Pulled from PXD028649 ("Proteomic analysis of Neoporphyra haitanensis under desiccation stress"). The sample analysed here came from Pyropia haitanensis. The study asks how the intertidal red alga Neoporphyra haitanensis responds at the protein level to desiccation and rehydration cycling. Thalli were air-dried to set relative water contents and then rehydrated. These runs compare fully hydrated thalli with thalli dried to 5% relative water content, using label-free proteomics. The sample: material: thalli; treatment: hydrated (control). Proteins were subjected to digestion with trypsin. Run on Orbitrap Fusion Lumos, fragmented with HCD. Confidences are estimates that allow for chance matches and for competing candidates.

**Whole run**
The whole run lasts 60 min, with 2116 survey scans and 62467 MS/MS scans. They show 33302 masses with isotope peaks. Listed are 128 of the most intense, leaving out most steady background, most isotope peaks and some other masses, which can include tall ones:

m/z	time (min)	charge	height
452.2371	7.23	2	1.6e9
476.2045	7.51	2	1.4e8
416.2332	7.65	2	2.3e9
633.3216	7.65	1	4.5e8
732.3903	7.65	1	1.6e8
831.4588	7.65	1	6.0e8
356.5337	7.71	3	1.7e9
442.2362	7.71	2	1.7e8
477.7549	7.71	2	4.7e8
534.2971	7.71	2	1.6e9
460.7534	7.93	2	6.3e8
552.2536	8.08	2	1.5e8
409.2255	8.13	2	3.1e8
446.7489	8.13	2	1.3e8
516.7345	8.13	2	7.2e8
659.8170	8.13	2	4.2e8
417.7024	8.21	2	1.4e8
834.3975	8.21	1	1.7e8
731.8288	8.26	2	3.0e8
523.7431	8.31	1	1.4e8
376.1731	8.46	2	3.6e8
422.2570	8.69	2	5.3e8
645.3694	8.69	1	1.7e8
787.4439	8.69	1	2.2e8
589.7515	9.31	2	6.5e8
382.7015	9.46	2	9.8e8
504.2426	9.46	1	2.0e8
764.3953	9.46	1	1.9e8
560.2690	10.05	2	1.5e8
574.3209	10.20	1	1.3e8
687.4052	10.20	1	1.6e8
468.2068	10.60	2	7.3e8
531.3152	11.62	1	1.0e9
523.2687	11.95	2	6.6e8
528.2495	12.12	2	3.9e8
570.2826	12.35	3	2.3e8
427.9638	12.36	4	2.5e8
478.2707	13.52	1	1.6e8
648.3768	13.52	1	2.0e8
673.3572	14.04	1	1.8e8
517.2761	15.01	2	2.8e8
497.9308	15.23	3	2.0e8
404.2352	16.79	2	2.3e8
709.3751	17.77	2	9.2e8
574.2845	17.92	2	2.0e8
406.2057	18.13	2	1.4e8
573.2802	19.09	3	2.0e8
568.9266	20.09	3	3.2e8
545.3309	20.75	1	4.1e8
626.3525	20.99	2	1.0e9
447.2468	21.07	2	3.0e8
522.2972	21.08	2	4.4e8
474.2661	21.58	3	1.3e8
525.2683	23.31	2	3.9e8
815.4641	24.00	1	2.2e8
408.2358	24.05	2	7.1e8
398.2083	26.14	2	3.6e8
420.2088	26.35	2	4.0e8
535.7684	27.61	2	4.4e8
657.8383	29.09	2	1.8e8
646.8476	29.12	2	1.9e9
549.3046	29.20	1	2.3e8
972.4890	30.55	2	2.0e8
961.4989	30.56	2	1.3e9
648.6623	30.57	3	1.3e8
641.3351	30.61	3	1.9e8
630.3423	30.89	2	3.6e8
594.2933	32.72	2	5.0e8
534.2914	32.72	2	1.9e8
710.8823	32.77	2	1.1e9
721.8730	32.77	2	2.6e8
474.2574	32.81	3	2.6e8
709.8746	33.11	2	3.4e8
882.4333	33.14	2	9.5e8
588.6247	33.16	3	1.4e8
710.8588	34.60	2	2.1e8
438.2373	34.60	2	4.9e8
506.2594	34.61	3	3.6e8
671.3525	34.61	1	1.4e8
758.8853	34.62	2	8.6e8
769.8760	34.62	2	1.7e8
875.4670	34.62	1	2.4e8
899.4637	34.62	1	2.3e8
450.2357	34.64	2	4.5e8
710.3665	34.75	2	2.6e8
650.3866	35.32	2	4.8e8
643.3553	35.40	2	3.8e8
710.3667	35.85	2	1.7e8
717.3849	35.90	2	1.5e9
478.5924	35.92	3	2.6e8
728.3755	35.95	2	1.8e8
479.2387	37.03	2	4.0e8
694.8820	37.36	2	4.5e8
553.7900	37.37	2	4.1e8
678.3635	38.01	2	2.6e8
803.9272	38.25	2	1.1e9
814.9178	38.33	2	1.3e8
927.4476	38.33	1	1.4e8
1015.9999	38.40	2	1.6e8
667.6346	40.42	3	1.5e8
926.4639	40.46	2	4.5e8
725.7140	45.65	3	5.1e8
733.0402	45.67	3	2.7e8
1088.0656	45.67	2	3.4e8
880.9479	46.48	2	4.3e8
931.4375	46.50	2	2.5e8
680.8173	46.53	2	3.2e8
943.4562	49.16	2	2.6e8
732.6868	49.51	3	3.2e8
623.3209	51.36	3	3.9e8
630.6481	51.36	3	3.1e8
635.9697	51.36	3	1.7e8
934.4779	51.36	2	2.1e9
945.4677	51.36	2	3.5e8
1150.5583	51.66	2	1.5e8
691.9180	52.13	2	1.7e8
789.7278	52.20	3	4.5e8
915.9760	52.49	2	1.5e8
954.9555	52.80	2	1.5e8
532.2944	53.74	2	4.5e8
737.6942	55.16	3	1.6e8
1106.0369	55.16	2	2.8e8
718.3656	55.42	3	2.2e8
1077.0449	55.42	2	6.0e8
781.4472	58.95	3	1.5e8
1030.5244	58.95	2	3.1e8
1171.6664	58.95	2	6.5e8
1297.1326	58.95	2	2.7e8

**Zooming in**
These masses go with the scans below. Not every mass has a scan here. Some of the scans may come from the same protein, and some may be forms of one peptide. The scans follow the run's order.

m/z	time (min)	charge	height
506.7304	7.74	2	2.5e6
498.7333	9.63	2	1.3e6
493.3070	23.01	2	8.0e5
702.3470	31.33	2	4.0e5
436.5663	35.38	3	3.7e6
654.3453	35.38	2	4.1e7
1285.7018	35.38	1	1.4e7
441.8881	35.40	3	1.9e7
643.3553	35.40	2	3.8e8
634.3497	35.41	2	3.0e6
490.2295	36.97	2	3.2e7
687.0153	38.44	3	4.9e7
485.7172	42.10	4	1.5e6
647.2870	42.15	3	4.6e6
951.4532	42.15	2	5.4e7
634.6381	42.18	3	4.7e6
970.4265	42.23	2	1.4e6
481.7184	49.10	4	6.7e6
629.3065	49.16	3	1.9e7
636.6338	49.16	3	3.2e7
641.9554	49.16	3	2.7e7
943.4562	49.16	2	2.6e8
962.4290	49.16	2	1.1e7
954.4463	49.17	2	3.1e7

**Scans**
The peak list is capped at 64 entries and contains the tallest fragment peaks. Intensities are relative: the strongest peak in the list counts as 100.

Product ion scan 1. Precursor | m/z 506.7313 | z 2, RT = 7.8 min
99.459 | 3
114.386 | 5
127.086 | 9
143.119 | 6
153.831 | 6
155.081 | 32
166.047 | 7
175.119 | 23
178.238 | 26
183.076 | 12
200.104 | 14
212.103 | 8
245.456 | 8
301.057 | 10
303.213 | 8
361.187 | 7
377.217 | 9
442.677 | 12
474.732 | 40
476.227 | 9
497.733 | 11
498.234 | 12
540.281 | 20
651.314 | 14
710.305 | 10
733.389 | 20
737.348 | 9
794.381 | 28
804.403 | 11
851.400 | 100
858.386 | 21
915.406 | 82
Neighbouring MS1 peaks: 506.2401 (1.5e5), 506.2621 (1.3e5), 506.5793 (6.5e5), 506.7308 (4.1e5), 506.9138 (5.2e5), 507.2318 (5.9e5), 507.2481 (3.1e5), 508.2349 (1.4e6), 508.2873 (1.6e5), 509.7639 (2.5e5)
Peak labels:
175.119 y1 +R
377.217 y3 +TT
540.281 y4 +Y
858.386 y7 +GNM(ox)
915.406 y8 +G
155.081 b2 +PG
212.103 b3 +G
794.381 y7-CH4SO
127.086 a2
474.732 prec-CH4SO 2+
497.733 prec-H2O 2+
498.234 prec-H2O 2+ isotope
Hits:
1. PGGNM(ox)YTTR (0.99)
Source protein: Allophycocyanin beta chain (apcB, P59857, Pyropia yezoensis)

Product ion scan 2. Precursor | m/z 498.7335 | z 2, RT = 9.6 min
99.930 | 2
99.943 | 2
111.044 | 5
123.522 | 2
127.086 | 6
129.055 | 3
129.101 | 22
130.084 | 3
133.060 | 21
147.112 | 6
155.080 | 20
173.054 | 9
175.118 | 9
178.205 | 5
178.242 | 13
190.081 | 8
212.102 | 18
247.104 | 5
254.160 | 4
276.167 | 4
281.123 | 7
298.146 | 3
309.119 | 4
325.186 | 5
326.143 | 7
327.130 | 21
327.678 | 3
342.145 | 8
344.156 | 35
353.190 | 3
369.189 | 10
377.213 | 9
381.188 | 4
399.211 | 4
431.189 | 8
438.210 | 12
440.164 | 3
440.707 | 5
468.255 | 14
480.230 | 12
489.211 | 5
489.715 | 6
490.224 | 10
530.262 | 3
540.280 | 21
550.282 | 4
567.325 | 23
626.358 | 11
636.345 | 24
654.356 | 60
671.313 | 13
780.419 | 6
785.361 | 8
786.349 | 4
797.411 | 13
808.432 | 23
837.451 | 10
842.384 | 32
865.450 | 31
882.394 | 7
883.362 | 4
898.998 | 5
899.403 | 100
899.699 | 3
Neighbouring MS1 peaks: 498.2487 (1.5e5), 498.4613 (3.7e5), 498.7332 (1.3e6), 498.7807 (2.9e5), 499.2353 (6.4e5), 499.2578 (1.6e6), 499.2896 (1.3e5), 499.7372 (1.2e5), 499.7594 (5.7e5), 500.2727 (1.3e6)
Compared with scan 1, this peptide measures about 16.00 Da lighter. The peaks in common include scan 1's b2, b3, y1, y3 and y4. Shifted by that mass: that scan's y7 to 842.384, y8 to 899.403.
Peak labels:
175.118 y1 +R
276.167 y2 +T
377.213 y3 +T
540.280 y4 +Y
671.313 y5 +M
785.361 y6 +N
842.384 y7 +G
899.403 y8 +G
155.080 b2 +PG
212.102 b3 +G
326.143 b4 +N
882.394 y8-NH3
309.119 b4-NH3
440.164 b5-NH3
127.086 a2
490.224 prec-NH3 2+
Hits:
1. PGGNMYTTR (0.99)
Source protein: Allophycocyanin beta chain (apcB, P59857, Pyropia yezoensis)

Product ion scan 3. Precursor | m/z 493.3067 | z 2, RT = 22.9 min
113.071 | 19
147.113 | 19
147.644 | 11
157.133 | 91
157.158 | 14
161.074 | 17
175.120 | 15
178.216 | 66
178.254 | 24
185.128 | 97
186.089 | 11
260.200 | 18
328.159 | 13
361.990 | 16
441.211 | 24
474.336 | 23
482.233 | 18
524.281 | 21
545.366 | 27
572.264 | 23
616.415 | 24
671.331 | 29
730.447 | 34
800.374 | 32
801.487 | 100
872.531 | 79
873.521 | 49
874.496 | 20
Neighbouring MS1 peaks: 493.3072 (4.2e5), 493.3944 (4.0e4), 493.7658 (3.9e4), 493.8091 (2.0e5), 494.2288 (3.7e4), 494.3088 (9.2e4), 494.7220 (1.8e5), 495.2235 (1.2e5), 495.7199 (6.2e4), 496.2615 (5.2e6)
Peak labels:
147.113 y1 +K
260.200 y2 +I
474.336 y4 +TI
545.366 y5 +A
616.415 y6 +A
730.447 y7 +N
801.487 y8 +A
872.531 y9 +A
185.128 b2 +IA
157.133 a2
186.089 int AN
Hits:
1. IAANAATIIK (0.99)
Source protein: Allophycocyanin beta chain (apcB, P59857, Pyropia yezoensis)

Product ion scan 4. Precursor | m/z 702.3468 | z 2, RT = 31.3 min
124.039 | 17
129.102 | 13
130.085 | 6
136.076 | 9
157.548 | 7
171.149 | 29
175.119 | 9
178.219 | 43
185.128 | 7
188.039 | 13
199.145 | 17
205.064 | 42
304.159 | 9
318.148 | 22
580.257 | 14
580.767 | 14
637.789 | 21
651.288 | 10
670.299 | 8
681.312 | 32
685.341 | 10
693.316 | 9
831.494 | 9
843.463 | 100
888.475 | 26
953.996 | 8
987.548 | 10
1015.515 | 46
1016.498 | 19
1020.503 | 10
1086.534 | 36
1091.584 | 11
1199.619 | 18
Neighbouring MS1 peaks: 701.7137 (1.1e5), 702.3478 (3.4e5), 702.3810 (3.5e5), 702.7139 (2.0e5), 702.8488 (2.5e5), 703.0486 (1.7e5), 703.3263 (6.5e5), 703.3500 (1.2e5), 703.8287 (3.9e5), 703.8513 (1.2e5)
Peak labels:
175.119 y1 +R
304.159 y2 +E
843.463 y7
1015.515 y9 +GD
1086.534 y10 +A
1199.619 y11 +L
205.064 b2 +GM(ox)
318.148 b3 +L
185.128 int LA
Hits:
1. GM(ox)LAGDPSILEER (0.99)
Source protein: Allophycocyanin beta chain (apcB, P59857, Pyropia yezoensis)

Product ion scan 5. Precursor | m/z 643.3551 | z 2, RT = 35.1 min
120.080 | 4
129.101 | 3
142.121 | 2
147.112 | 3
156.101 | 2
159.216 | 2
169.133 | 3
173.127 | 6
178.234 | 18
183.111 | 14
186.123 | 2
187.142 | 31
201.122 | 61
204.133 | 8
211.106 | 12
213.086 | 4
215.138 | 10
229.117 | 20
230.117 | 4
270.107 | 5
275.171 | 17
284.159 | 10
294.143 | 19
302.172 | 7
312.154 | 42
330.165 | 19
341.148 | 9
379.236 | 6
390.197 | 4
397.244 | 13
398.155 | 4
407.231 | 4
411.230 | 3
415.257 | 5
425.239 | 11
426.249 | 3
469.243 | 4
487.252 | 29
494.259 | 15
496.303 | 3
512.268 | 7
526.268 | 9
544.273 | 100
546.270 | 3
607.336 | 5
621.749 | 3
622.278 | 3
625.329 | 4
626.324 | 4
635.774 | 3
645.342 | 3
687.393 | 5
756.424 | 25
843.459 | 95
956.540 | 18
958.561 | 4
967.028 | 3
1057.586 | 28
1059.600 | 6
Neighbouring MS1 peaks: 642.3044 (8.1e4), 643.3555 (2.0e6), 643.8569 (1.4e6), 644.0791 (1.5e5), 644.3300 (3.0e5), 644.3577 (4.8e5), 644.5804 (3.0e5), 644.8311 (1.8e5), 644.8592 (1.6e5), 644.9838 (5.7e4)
Peak labels:
147.112 y1 +K
204.133 y2 +G
275.171 y3 +A
390.197 y4 +D
487.252 y5 +P
544.273 y6 +G
756.424 y8 +LV
843.459 y9 +S
956.540 y10 +I
1057.586 y11 +T
229.117 b2 +EV
330.165 b3 +T
129.101 y1-H2O
186.123 y2-H2O
469.243 y5-H2O
625.329 y7-H2O
211.106 b2-H2O
312.154 b3-H2O
425.239 b4-H2O
512.268 b5-H2O
201.122 a2
302.172 a3
187.142 int TI-CO
213.086 int PD
215.138 int TI
270.107 int GPD
341.148 int GPDA
415.257 int TISL
Hits:
1. EVTISLVGPDAGK (0.99)
Source protein: Allophycocyanin beta chain (apcB, P59857, Pyropia yezoensis)

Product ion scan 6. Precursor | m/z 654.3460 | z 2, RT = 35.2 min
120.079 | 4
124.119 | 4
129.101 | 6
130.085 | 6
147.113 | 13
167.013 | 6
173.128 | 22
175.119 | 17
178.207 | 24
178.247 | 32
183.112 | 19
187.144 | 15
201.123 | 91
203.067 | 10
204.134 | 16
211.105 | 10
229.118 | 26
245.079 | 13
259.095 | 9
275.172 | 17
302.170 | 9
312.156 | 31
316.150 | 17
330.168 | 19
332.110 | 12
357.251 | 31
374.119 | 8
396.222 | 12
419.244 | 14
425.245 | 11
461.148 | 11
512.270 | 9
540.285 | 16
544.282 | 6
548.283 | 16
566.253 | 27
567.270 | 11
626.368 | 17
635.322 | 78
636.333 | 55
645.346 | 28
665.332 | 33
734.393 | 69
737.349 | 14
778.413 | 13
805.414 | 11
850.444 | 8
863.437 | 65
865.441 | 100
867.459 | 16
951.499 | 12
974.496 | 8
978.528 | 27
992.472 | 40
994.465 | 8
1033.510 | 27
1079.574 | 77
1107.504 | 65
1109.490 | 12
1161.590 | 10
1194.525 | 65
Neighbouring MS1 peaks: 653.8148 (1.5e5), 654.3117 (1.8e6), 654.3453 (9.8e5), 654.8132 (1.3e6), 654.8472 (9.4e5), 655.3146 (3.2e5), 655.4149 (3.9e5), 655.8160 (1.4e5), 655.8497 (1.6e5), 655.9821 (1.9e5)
Relative to scan 5, this peptide measures about 21.98 Da heavier. The peaks in common include that scan's b2, b3, y1, y2 and y3. Moved by the same mass: scan 5's y6 to 566.253, y8 to 778.413, y9 to 865.441, y10 to 978.528, y11 to 1079.574.
Peak labels:
147.113 y1 +K
204.134 y2 +G
275.172 y3 +A
566.253 y6 +GPD(na)
665.332 y7 +V
778.413 y8 +L
865.441 y9 +S
978.528 y10 +I
1079.574 y11 +T
540.285 y11 2+
229.118 b2 +EV
330.168 b3 +T
1033.510 b10
1161.590 b12 +AG
129.101 y1-H2O
130.085 y1-NH3
211.105 b2-H2O
312.156 b3-H2O
425.245 b4-H2O
512.270 b5-H2O
201.123 a2
302.170 a3
645.346 prec-H2O 2+
Hits:
1. EVTISLVGPDAGK and a sodium ion in place of a proton (+21.982 Da), position not fixed by the fragments (0.90)
Source protein: Allophycocyanin beta chain (apcB, P59857, Pyropia yezoensis)

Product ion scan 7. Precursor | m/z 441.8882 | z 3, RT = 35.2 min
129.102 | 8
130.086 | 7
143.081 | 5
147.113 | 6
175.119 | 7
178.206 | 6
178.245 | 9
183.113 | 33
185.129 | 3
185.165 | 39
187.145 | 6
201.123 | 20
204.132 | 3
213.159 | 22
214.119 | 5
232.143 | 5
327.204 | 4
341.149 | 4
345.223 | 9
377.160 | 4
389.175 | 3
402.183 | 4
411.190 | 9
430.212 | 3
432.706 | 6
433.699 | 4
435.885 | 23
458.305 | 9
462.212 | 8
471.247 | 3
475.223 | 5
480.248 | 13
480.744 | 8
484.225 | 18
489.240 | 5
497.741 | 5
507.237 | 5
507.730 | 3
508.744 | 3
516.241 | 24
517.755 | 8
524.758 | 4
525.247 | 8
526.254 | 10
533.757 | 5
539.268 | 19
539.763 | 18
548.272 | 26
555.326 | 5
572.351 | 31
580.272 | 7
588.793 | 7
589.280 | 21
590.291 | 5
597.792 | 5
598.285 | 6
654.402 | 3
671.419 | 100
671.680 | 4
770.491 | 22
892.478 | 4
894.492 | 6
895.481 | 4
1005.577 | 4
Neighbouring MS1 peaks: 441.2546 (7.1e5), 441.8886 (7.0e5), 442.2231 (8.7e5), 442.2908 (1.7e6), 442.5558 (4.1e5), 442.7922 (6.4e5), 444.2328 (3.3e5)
Peak labels: none
Hits: no reliable match

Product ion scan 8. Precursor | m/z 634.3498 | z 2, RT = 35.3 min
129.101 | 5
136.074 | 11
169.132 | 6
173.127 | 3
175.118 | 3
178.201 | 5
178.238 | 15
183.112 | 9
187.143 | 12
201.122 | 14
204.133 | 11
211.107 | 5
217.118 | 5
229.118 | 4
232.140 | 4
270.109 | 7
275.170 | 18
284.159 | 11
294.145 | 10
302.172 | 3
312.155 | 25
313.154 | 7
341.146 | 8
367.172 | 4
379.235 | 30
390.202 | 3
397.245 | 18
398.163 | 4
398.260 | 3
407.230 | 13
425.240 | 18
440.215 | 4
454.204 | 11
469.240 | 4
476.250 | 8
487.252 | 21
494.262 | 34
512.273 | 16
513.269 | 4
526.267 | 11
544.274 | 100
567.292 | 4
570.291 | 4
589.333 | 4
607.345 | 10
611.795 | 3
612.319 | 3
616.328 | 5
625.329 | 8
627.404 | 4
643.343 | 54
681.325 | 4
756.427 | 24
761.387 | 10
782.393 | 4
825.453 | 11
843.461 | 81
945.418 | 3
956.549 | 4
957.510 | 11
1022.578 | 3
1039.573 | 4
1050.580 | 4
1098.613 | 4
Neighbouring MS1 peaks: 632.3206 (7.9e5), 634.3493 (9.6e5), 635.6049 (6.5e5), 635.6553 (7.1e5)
Compared with scan 5, the neutral mass is about 18.01 Da lighter. Shared peaks include that scan's y2, y3, y4, y5, y6, y8, y9 and y10. Shifted by that mass: that scan's b3 to 312.155, y11 to 1039.573.
Peak labels:
204.133 y2 +GK
275.170 y3 +A
390.202 y4 +D
487.252 y5 +P
544.274 y6 +G
643.343 y7 +V
756.427 y8 +L
843.461 y9 +S
956.549 y10 +I
1039.573 y11 +T(-h2o)
229.118 b2 +EV
312.155 b3 +T(-h2o)
425.240 b4 +I
512.273 b5 +S
469.240 y5-H2O
526.267 y6-H2O
625.329 y7-H2O
825.453 y9-H2O
211.107 b2-H2O
294.145 b3-H2O
407.230 b4-H2O
494.262 b5-H2O
607.345 b6-H2O
201.122 a2
284.159 a3
397.245 a4
183.112 int VT(-h2o)
270.109 int GPD
341.146 int GPDA
Hits:
1. EVT(-h2o)ISLVGPDAGK (0.90)
Source protein: Allophycocyanin beta chain (apcB, P59857, Pyropia yezoensis)

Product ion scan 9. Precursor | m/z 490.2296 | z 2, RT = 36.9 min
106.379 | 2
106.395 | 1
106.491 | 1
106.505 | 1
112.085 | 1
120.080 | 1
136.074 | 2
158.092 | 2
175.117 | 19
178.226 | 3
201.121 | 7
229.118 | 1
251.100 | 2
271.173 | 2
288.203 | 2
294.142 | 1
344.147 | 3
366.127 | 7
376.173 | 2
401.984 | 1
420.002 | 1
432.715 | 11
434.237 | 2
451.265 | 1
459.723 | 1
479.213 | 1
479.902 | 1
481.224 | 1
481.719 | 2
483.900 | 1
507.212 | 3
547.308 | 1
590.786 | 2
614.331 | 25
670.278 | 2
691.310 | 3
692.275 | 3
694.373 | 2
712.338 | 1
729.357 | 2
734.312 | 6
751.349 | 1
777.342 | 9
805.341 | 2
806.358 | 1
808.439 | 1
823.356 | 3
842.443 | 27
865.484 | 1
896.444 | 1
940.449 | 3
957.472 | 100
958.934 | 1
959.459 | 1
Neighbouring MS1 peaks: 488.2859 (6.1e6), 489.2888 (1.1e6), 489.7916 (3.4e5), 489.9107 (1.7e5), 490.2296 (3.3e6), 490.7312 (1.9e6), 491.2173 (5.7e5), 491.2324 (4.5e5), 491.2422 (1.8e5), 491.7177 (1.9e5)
Peak labels:
175.117 y1 +R
288.203 y2 +L
451.265 y3 +Y
614.331 y4 +Y
729.357 y5 +D
842.443 y6 +L
251.100 b2 +D(na)L
366.127 b3 +D
805.341 b6 +YYL
158.092 y1-NH3
271.173 y2-NH3
434.237 y3-NH3
712.338 y5-NH3
777.342 a6
481.224 prec-H2O 2+
481.719 prec-NH3 2+
112.085 imm R-NH3
136.074 imm Y
Hits:
1. DLDYYLR with a sodium ion in place of a proton (+21.982 Da); the site is not settled (0.90)
Source protein: Allophycocyanin beta chain (apcB, P59857, Pyropia yezoensis) (or a close relative)

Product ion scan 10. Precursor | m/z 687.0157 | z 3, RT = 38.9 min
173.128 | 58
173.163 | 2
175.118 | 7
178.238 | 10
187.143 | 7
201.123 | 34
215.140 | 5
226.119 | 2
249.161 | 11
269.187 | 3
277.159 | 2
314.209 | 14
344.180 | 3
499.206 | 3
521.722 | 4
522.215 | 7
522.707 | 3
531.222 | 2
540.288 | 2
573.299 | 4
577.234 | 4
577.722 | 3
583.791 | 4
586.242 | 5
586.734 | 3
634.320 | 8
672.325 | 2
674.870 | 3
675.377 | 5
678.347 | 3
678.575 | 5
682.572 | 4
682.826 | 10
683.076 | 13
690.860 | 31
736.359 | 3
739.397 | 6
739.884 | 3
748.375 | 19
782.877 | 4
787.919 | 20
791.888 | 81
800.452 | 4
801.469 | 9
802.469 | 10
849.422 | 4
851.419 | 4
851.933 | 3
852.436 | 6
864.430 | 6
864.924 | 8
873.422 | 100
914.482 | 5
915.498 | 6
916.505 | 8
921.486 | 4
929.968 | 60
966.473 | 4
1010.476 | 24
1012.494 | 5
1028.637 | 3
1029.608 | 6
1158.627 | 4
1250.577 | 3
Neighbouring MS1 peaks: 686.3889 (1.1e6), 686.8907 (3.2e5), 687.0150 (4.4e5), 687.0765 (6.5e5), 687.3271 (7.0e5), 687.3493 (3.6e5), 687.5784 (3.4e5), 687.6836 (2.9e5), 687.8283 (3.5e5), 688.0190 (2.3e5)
Peak labels: none
Hits: unknown

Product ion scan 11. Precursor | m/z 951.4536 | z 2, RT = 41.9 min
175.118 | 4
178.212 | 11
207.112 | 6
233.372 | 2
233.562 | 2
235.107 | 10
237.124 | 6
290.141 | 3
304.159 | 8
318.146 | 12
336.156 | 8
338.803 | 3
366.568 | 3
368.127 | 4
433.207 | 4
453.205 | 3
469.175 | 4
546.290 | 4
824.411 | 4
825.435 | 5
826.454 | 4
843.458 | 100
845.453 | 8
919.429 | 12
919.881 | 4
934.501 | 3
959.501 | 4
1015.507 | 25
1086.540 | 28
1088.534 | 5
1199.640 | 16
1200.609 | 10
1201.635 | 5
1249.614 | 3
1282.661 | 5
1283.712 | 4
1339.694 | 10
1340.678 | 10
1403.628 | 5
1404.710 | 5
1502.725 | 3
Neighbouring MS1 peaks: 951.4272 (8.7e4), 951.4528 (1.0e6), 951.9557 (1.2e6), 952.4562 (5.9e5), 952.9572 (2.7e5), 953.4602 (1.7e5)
Against scan 4, this peptide measures about 498.21 Da heavier. Shared peaks include that scan's y1, y2, y7, y9, y10 and y11.
Peak labels:
175.118 y1 +R
304.159 y2 +E
433.207 y3 +E
546.290 y4 +L
843.458 y7 +PSI
1015.507 y9 +GD
1086.540 y10 +A
1199.640 y11 +L
235.107 b2 +YA
336.156 b3 +T
825.435 y7-H2O
1282.661 y12-CH4SO
1339.694 y13-CH4SO
318.146 b3-H2O
207.112 a2
368.127 int YGM(ox)
469.175 int TYGM(ox)
Hits:
1. YATYGM(ox)LAGDPSILEER (0.99)
Source protein: Allophycocyanin beta chain (apcB, P59857, Pyropia yezoensis)

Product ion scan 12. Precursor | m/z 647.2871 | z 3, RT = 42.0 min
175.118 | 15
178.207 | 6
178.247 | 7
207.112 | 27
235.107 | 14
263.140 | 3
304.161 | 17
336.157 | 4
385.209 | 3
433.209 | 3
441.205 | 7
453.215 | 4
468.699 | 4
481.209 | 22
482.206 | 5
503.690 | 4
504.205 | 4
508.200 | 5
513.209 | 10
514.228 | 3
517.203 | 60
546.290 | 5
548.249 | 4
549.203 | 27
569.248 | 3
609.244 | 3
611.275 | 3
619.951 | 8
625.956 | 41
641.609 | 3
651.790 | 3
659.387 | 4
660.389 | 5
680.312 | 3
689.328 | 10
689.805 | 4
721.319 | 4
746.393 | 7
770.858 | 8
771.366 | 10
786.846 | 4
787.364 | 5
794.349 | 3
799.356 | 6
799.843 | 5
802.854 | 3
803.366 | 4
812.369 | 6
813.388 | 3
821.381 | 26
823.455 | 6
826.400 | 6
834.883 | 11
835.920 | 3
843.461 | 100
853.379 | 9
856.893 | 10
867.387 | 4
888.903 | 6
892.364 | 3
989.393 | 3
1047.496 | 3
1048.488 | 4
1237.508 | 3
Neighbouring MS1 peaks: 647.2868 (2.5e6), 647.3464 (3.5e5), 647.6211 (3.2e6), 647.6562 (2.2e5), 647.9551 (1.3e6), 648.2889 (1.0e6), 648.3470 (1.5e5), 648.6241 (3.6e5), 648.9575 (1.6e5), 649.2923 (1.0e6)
Compared with scan 11, the neutral mass is about 37.95 Da heavier. The peaks in common include scan 11's b2, b3, y1, y2, y3, y4 and y7.
Peak labels:
175.118 y1 +R
304.161 y2 +E
433.209 y3 +E
546.290 y4 +L
746.393 y6 +SI
843.461 y7 +P
721.319 y13 2+
802.854 y14 2+ +Y
853.379 y15 2+ +T
888.903 y16 2+ +A
235.107 b2 +YA
336.157 b3 +T
770.858 y14-CH4SO 2+
794.349 y14-NH3 2+
821.381 y15-CH4SO 2+
856.893 y16-CH4SO 2+
481.209 b4-H2O
207.112 a2
625.956 prec-CH4SO 3+
641.609 prec-NH3 3+
771.366 y14-CH4SO 2+ isotope
Hits:
1. YATYGM(ox)LAGDPSILEER, carrying a calcium ion in place of two protons (+37.947 Da) at an undetermined site (0.90)
Source protein: Allophycocyanin beta chain (apcB, P59857, Pyropia yezoensis)

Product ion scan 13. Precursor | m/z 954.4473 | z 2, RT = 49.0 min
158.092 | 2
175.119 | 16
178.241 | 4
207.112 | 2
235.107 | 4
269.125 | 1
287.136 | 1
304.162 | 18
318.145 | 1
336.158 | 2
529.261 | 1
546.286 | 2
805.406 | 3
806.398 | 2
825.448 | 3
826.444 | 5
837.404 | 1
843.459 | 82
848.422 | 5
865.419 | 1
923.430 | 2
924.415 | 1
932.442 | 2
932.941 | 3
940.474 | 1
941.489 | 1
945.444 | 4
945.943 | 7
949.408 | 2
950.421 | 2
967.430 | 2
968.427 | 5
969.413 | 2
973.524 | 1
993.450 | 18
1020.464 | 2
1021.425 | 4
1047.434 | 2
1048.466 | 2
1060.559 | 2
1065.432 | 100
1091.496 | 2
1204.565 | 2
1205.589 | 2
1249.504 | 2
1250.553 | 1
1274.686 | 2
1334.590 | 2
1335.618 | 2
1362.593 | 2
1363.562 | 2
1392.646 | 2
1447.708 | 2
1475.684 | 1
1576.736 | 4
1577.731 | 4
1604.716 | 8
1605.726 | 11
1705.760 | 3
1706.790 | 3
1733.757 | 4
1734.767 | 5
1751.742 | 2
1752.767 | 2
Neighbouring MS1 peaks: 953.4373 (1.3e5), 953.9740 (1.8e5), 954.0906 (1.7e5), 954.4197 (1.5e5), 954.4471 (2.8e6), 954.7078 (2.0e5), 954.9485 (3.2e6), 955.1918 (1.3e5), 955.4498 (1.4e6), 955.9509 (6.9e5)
Compared with scan 11, this peptide measures about 5.99 Da heavier. The peaks in common include scan 11's b2, b3, y1, y2, y4 and y7.
Peak labels:
175.119 y1 +R
304.162 y2 +E
546.286 y4 +LE
843.459 y7 +PSI
837.404 y15 2+
235.107 b2 +YA
336.158 b3 +T
1065.432 b10
1249.504 b12 +PS
1362.593 b13 +I
1475.684 b14 +L
1604.716 b15 +E
1733.757 b16 +E
158.092 y1-NH3
287.136 y2-NH3
529.261 y4-NH3
825.448 y7-H2O
826.444 y7-NH3
1020.464 y9-NH3
1091.496 y10-NH3
1204.565 y11-NH3
1335.618 y12-NH3
1392.646 y13-NH3
318.145 b3-H2O
1047.434 b10-H2O
207.112 a2
1576.736 a15
945.444 prec-H2O 2+
945.943 prec-NH3 2+
1577.731 a15 isotope
1605.726 b15 isotope
1734.767 b16 isotope
Hits:
1. YATYGMLAGDPSILEER with a sodium ion in place of a proton (+21.982 Da); the site is not settled (0.90)
Source protein: Allophycocyanin beta chain (apcB, P59857, Pyropia yezoensis)

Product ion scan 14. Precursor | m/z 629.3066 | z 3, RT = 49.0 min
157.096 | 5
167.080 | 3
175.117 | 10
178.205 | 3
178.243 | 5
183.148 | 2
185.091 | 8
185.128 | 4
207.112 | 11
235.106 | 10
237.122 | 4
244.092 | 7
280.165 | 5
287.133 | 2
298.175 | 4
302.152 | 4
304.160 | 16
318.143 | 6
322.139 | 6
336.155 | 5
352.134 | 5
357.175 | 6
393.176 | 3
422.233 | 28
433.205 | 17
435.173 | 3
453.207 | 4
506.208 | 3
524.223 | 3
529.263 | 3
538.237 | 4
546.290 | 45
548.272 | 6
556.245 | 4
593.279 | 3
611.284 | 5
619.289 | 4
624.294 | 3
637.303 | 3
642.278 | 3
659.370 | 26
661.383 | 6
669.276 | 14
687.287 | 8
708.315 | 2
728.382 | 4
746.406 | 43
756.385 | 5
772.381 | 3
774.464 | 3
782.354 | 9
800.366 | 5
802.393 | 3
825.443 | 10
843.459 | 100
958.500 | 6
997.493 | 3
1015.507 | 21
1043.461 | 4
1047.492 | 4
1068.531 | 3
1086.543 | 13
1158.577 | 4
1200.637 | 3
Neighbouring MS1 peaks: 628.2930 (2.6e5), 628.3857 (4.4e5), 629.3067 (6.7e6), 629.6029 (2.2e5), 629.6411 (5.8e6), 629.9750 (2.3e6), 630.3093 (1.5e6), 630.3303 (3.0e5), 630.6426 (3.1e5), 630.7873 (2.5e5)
Against scan 11, this peptide measures about 15.99 Da lighter. Shared peaks include scan 11's b3, y1, y2, y3, y4, y7, y9 and y10.
Peak labels:
175.117 y1 +R
304.160 y2 +E
433.205 y3 +E
546.290 y4 +L
659.370 y5 +I
746.406 y6 +S
843.459 y7 +P
422.233 y7 2+
958.500 y8 +D
1015.507 y9 +G
1086.543 y10 +A
235.106 b2 +YA
336.155 b3 +T
556.245 b5 +YG
687.287 b6 +M
800.366 b7 +L
1043.461 b10 +AGD
287.133 y2-NH3
529.263 y4-NH3
728.382 y6-H2O
825.443 y7-H2O
997.493 y9-H2O
1068.531 y10-H2O
318.143 b3-H2O
538.237 b5-H2O
669.276 b6-H2O
782.354 b7-H2O
207.112 a2
157.096 int PS-CO
167.080 int PS-H2O
185.091 int PS
185.128 int LA
244.092 int AGD
280.165 int PSI-H2O
298.175 int PSI
302.152 int GML
322.139 int TYG
352.134 int YGM
357.175 int LAGD
393.176 int ATYG
Hits:
1. YATYGMLAGDPSILEER (0.99)
Source protein: Allophycocyanin beta chain (apcB, P59857, Pyropia yezoensis)

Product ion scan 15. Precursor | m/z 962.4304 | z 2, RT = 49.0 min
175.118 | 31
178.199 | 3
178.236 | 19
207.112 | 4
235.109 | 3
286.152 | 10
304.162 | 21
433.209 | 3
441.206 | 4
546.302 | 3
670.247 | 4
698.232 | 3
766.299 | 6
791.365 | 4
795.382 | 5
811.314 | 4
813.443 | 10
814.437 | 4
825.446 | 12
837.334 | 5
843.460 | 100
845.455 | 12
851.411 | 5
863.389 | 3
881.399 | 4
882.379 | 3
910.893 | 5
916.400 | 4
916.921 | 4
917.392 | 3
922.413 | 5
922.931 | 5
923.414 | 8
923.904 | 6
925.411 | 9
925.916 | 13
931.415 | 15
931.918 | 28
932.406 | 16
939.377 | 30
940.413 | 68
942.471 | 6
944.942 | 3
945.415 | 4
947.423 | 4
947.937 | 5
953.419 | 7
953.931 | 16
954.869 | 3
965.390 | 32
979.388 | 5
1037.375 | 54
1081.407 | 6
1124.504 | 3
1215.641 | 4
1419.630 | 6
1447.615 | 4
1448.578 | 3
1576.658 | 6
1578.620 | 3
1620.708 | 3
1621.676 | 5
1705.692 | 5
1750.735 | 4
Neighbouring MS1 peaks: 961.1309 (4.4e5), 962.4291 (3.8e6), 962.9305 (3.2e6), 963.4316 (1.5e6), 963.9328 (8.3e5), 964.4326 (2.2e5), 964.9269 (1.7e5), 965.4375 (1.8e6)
Peak labels:
175.118 y1 +R
304.162 y2 +E
433.209 y3 +E
546.302 y4 +L
843.460 y7 +PSI
1124.504 y10 +AGD(ca)
235.109 b2 +YA
1081.407 b10
1620.708 b15
286.152 y2-H2O
825.446 y7-H2O
207.112 a2
953.419 prec-H2O 2+
953.931 prec-NH3 2+
Hits:
1. YATYGMLAGDPSILEER + a calcium ion in place of two protons (+37.947 Da) (site open) (0.40)
Source protein: Allophycocyanin beta chain (apcB, P59857, Pyropia yezoensis), if the peptide is right

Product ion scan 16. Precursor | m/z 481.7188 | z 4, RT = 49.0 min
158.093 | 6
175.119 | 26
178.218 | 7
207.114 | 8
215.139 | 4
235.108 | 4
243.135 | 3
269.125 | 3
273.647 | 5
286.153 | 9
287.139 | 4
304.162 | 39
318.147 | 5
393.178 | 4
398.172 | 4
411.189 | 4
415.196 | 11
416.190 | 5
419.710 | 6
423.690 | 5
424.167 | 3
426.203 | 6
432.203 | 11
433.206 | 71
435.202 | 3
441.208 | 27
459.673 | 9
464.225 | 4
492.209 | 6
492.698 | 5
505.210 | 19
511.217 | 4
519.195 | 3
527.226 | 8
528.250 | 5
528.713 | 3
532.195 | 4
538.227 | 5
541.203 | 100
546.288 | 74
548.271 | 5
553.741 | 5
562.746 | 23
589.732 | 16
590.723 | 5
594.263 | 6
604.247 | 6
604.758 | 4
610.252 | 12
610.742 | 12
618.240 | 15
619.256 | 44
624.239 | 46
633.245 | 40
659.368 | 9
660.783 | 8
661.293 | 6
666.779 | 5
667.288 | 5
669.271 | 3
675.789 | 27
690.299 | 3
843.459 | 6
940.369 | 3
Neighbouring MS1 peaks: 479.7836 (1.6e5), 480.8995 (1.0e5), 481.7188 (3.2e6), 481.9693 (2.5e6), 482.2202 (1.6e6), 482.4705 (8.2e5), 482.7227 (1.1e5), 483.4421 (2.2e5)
Relative to scan 12, this peptide measures about 15.99 Da lighter. The peaks in common include that scan's b2, y1, y2, y3, y4 and y7.
Peak labels:
175.119 y1 +R
304.162 y2 +E
433.206 y3 +E
546.288 y4 +L
273.647 y4 2+
659.368 y5 +I
843.459 y7 +PS
527.226 y9 2+ +GD(ca)
562.746 y10 2+ +A
235.108 b2 +YA
158.093 y1-NH3
286.153 y2-H2O
287.139 y2-NH3
415.196 y3-H2O
553.741 y10-H2O 2+
318.147 b3-H2O
538.227 b5-H2O
669.271 b6-H2O
207.114 a2
393.178 int ATYG
Hits:
1. YATYGMLAGDPSILEER + a calcium ion in place of two protons (+37.947 Da) (site open) (0.90)
Source protein: Allophycocyanin beta chain (apcB, P59857, Pyropia yezoensis)

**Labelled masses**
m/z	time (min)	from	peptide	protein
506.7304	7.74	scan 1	PGGNM(ox)YTTR	apcB
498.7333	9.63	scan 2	PGGNMYTTR	apcB
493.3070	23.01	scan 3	IAANAATIIK	apcB
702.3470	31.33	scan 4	GM(ox)LAGDPSILEER	apcB
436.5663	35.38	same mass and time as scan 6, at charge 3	EVTISLVGPDAGK and a sodium ion in place of a proton (+21.982 Da), position not fixed by the fragments	apcB
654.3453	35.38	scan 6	EVTISLVGPDAGK with a sodium ion in place of a proton (+21.982 Da); the site is not settled	apcB
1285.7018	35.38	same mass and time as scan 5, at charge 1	EVTISLVGPDAGK	apcB
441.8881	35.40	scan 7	unassigned	-
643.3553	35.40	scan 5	EVTISLVGPDAGK	apcB
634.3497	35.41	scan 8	EVT(-h2o)ISLVGPDAGK	apcB
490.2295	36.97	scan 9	DLDYYLR plus a sodium ion in place of a proton (+21.982 Da), site not determined	apcB (or a close relative)
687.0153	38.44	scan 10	unassigned	-
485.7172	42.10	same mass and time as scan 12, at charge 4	YATYGM(ox)LAGDPSILEER, carrying a calcium ion in place of two protons (+37.947 Da) at an undetermined site	apcB
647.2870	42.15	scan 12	YATYGM(ox)LAGDPSILEER plus a calcium ion in place of two protons (+37.947 Da), site not determined	apcB
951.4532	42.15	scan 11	YATYGM(ox)LAGDPSILEER	apcB
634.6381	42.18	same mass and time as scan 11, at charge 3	YATYGM(ox)LAGDPSILEER	apcB
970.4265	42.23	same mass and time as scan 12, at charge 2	YATYGM(ox)LAGDPSILEER with a calcium ion in place of two protons (+37.947 Da); the site is not settled	apcB
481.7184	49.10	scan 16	YATYGMLAGDPSILEER with a calcium ion in place of two protons (+37.947 Da); the site is not settled	apcB
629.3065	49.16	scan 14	YATYGMLAGDPSILEER	apcB
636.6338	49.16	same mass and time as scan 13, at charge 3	YATYGMLAGDPSILEER with a sodium ion in place of a proton (+21.982 Da) (unlocalised)	apcB
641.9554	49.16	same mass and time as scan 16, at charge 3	YATYGMLAGDPSILEER and a calcium ion in place of two protons (+37.947 Da), position not fixed by the fragments	apcB
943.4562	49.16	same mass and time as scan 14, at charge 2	YATYGMLAGDPSILEER	apcB
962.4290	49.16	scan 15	YATYGMLAGDPSILEER with a calcium ion in place of two protons (+37.947 Da) (unlocalised) (only a guess)	apcB, if the peptide is right
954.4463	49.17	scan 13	YATYGMLAGDPSILEER, carrying a sodium ion in place of a proton (+21.982 Da) at an undetermined site	apcB

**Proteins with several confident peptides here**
- Scans 1, 2, 3, 4, 5, 6, 8, 9, 11, 12, 13, 14 and 16: 6 peptides of Allophycocyanin beta chain (apcB, P59857, Pyropia yezoensis). These scans cover residues 44-53, 68-76, 84-107 and 135-147 of its 161 residues. 1 of the peptides could also come from a close relative. Scan 15 may belong here too.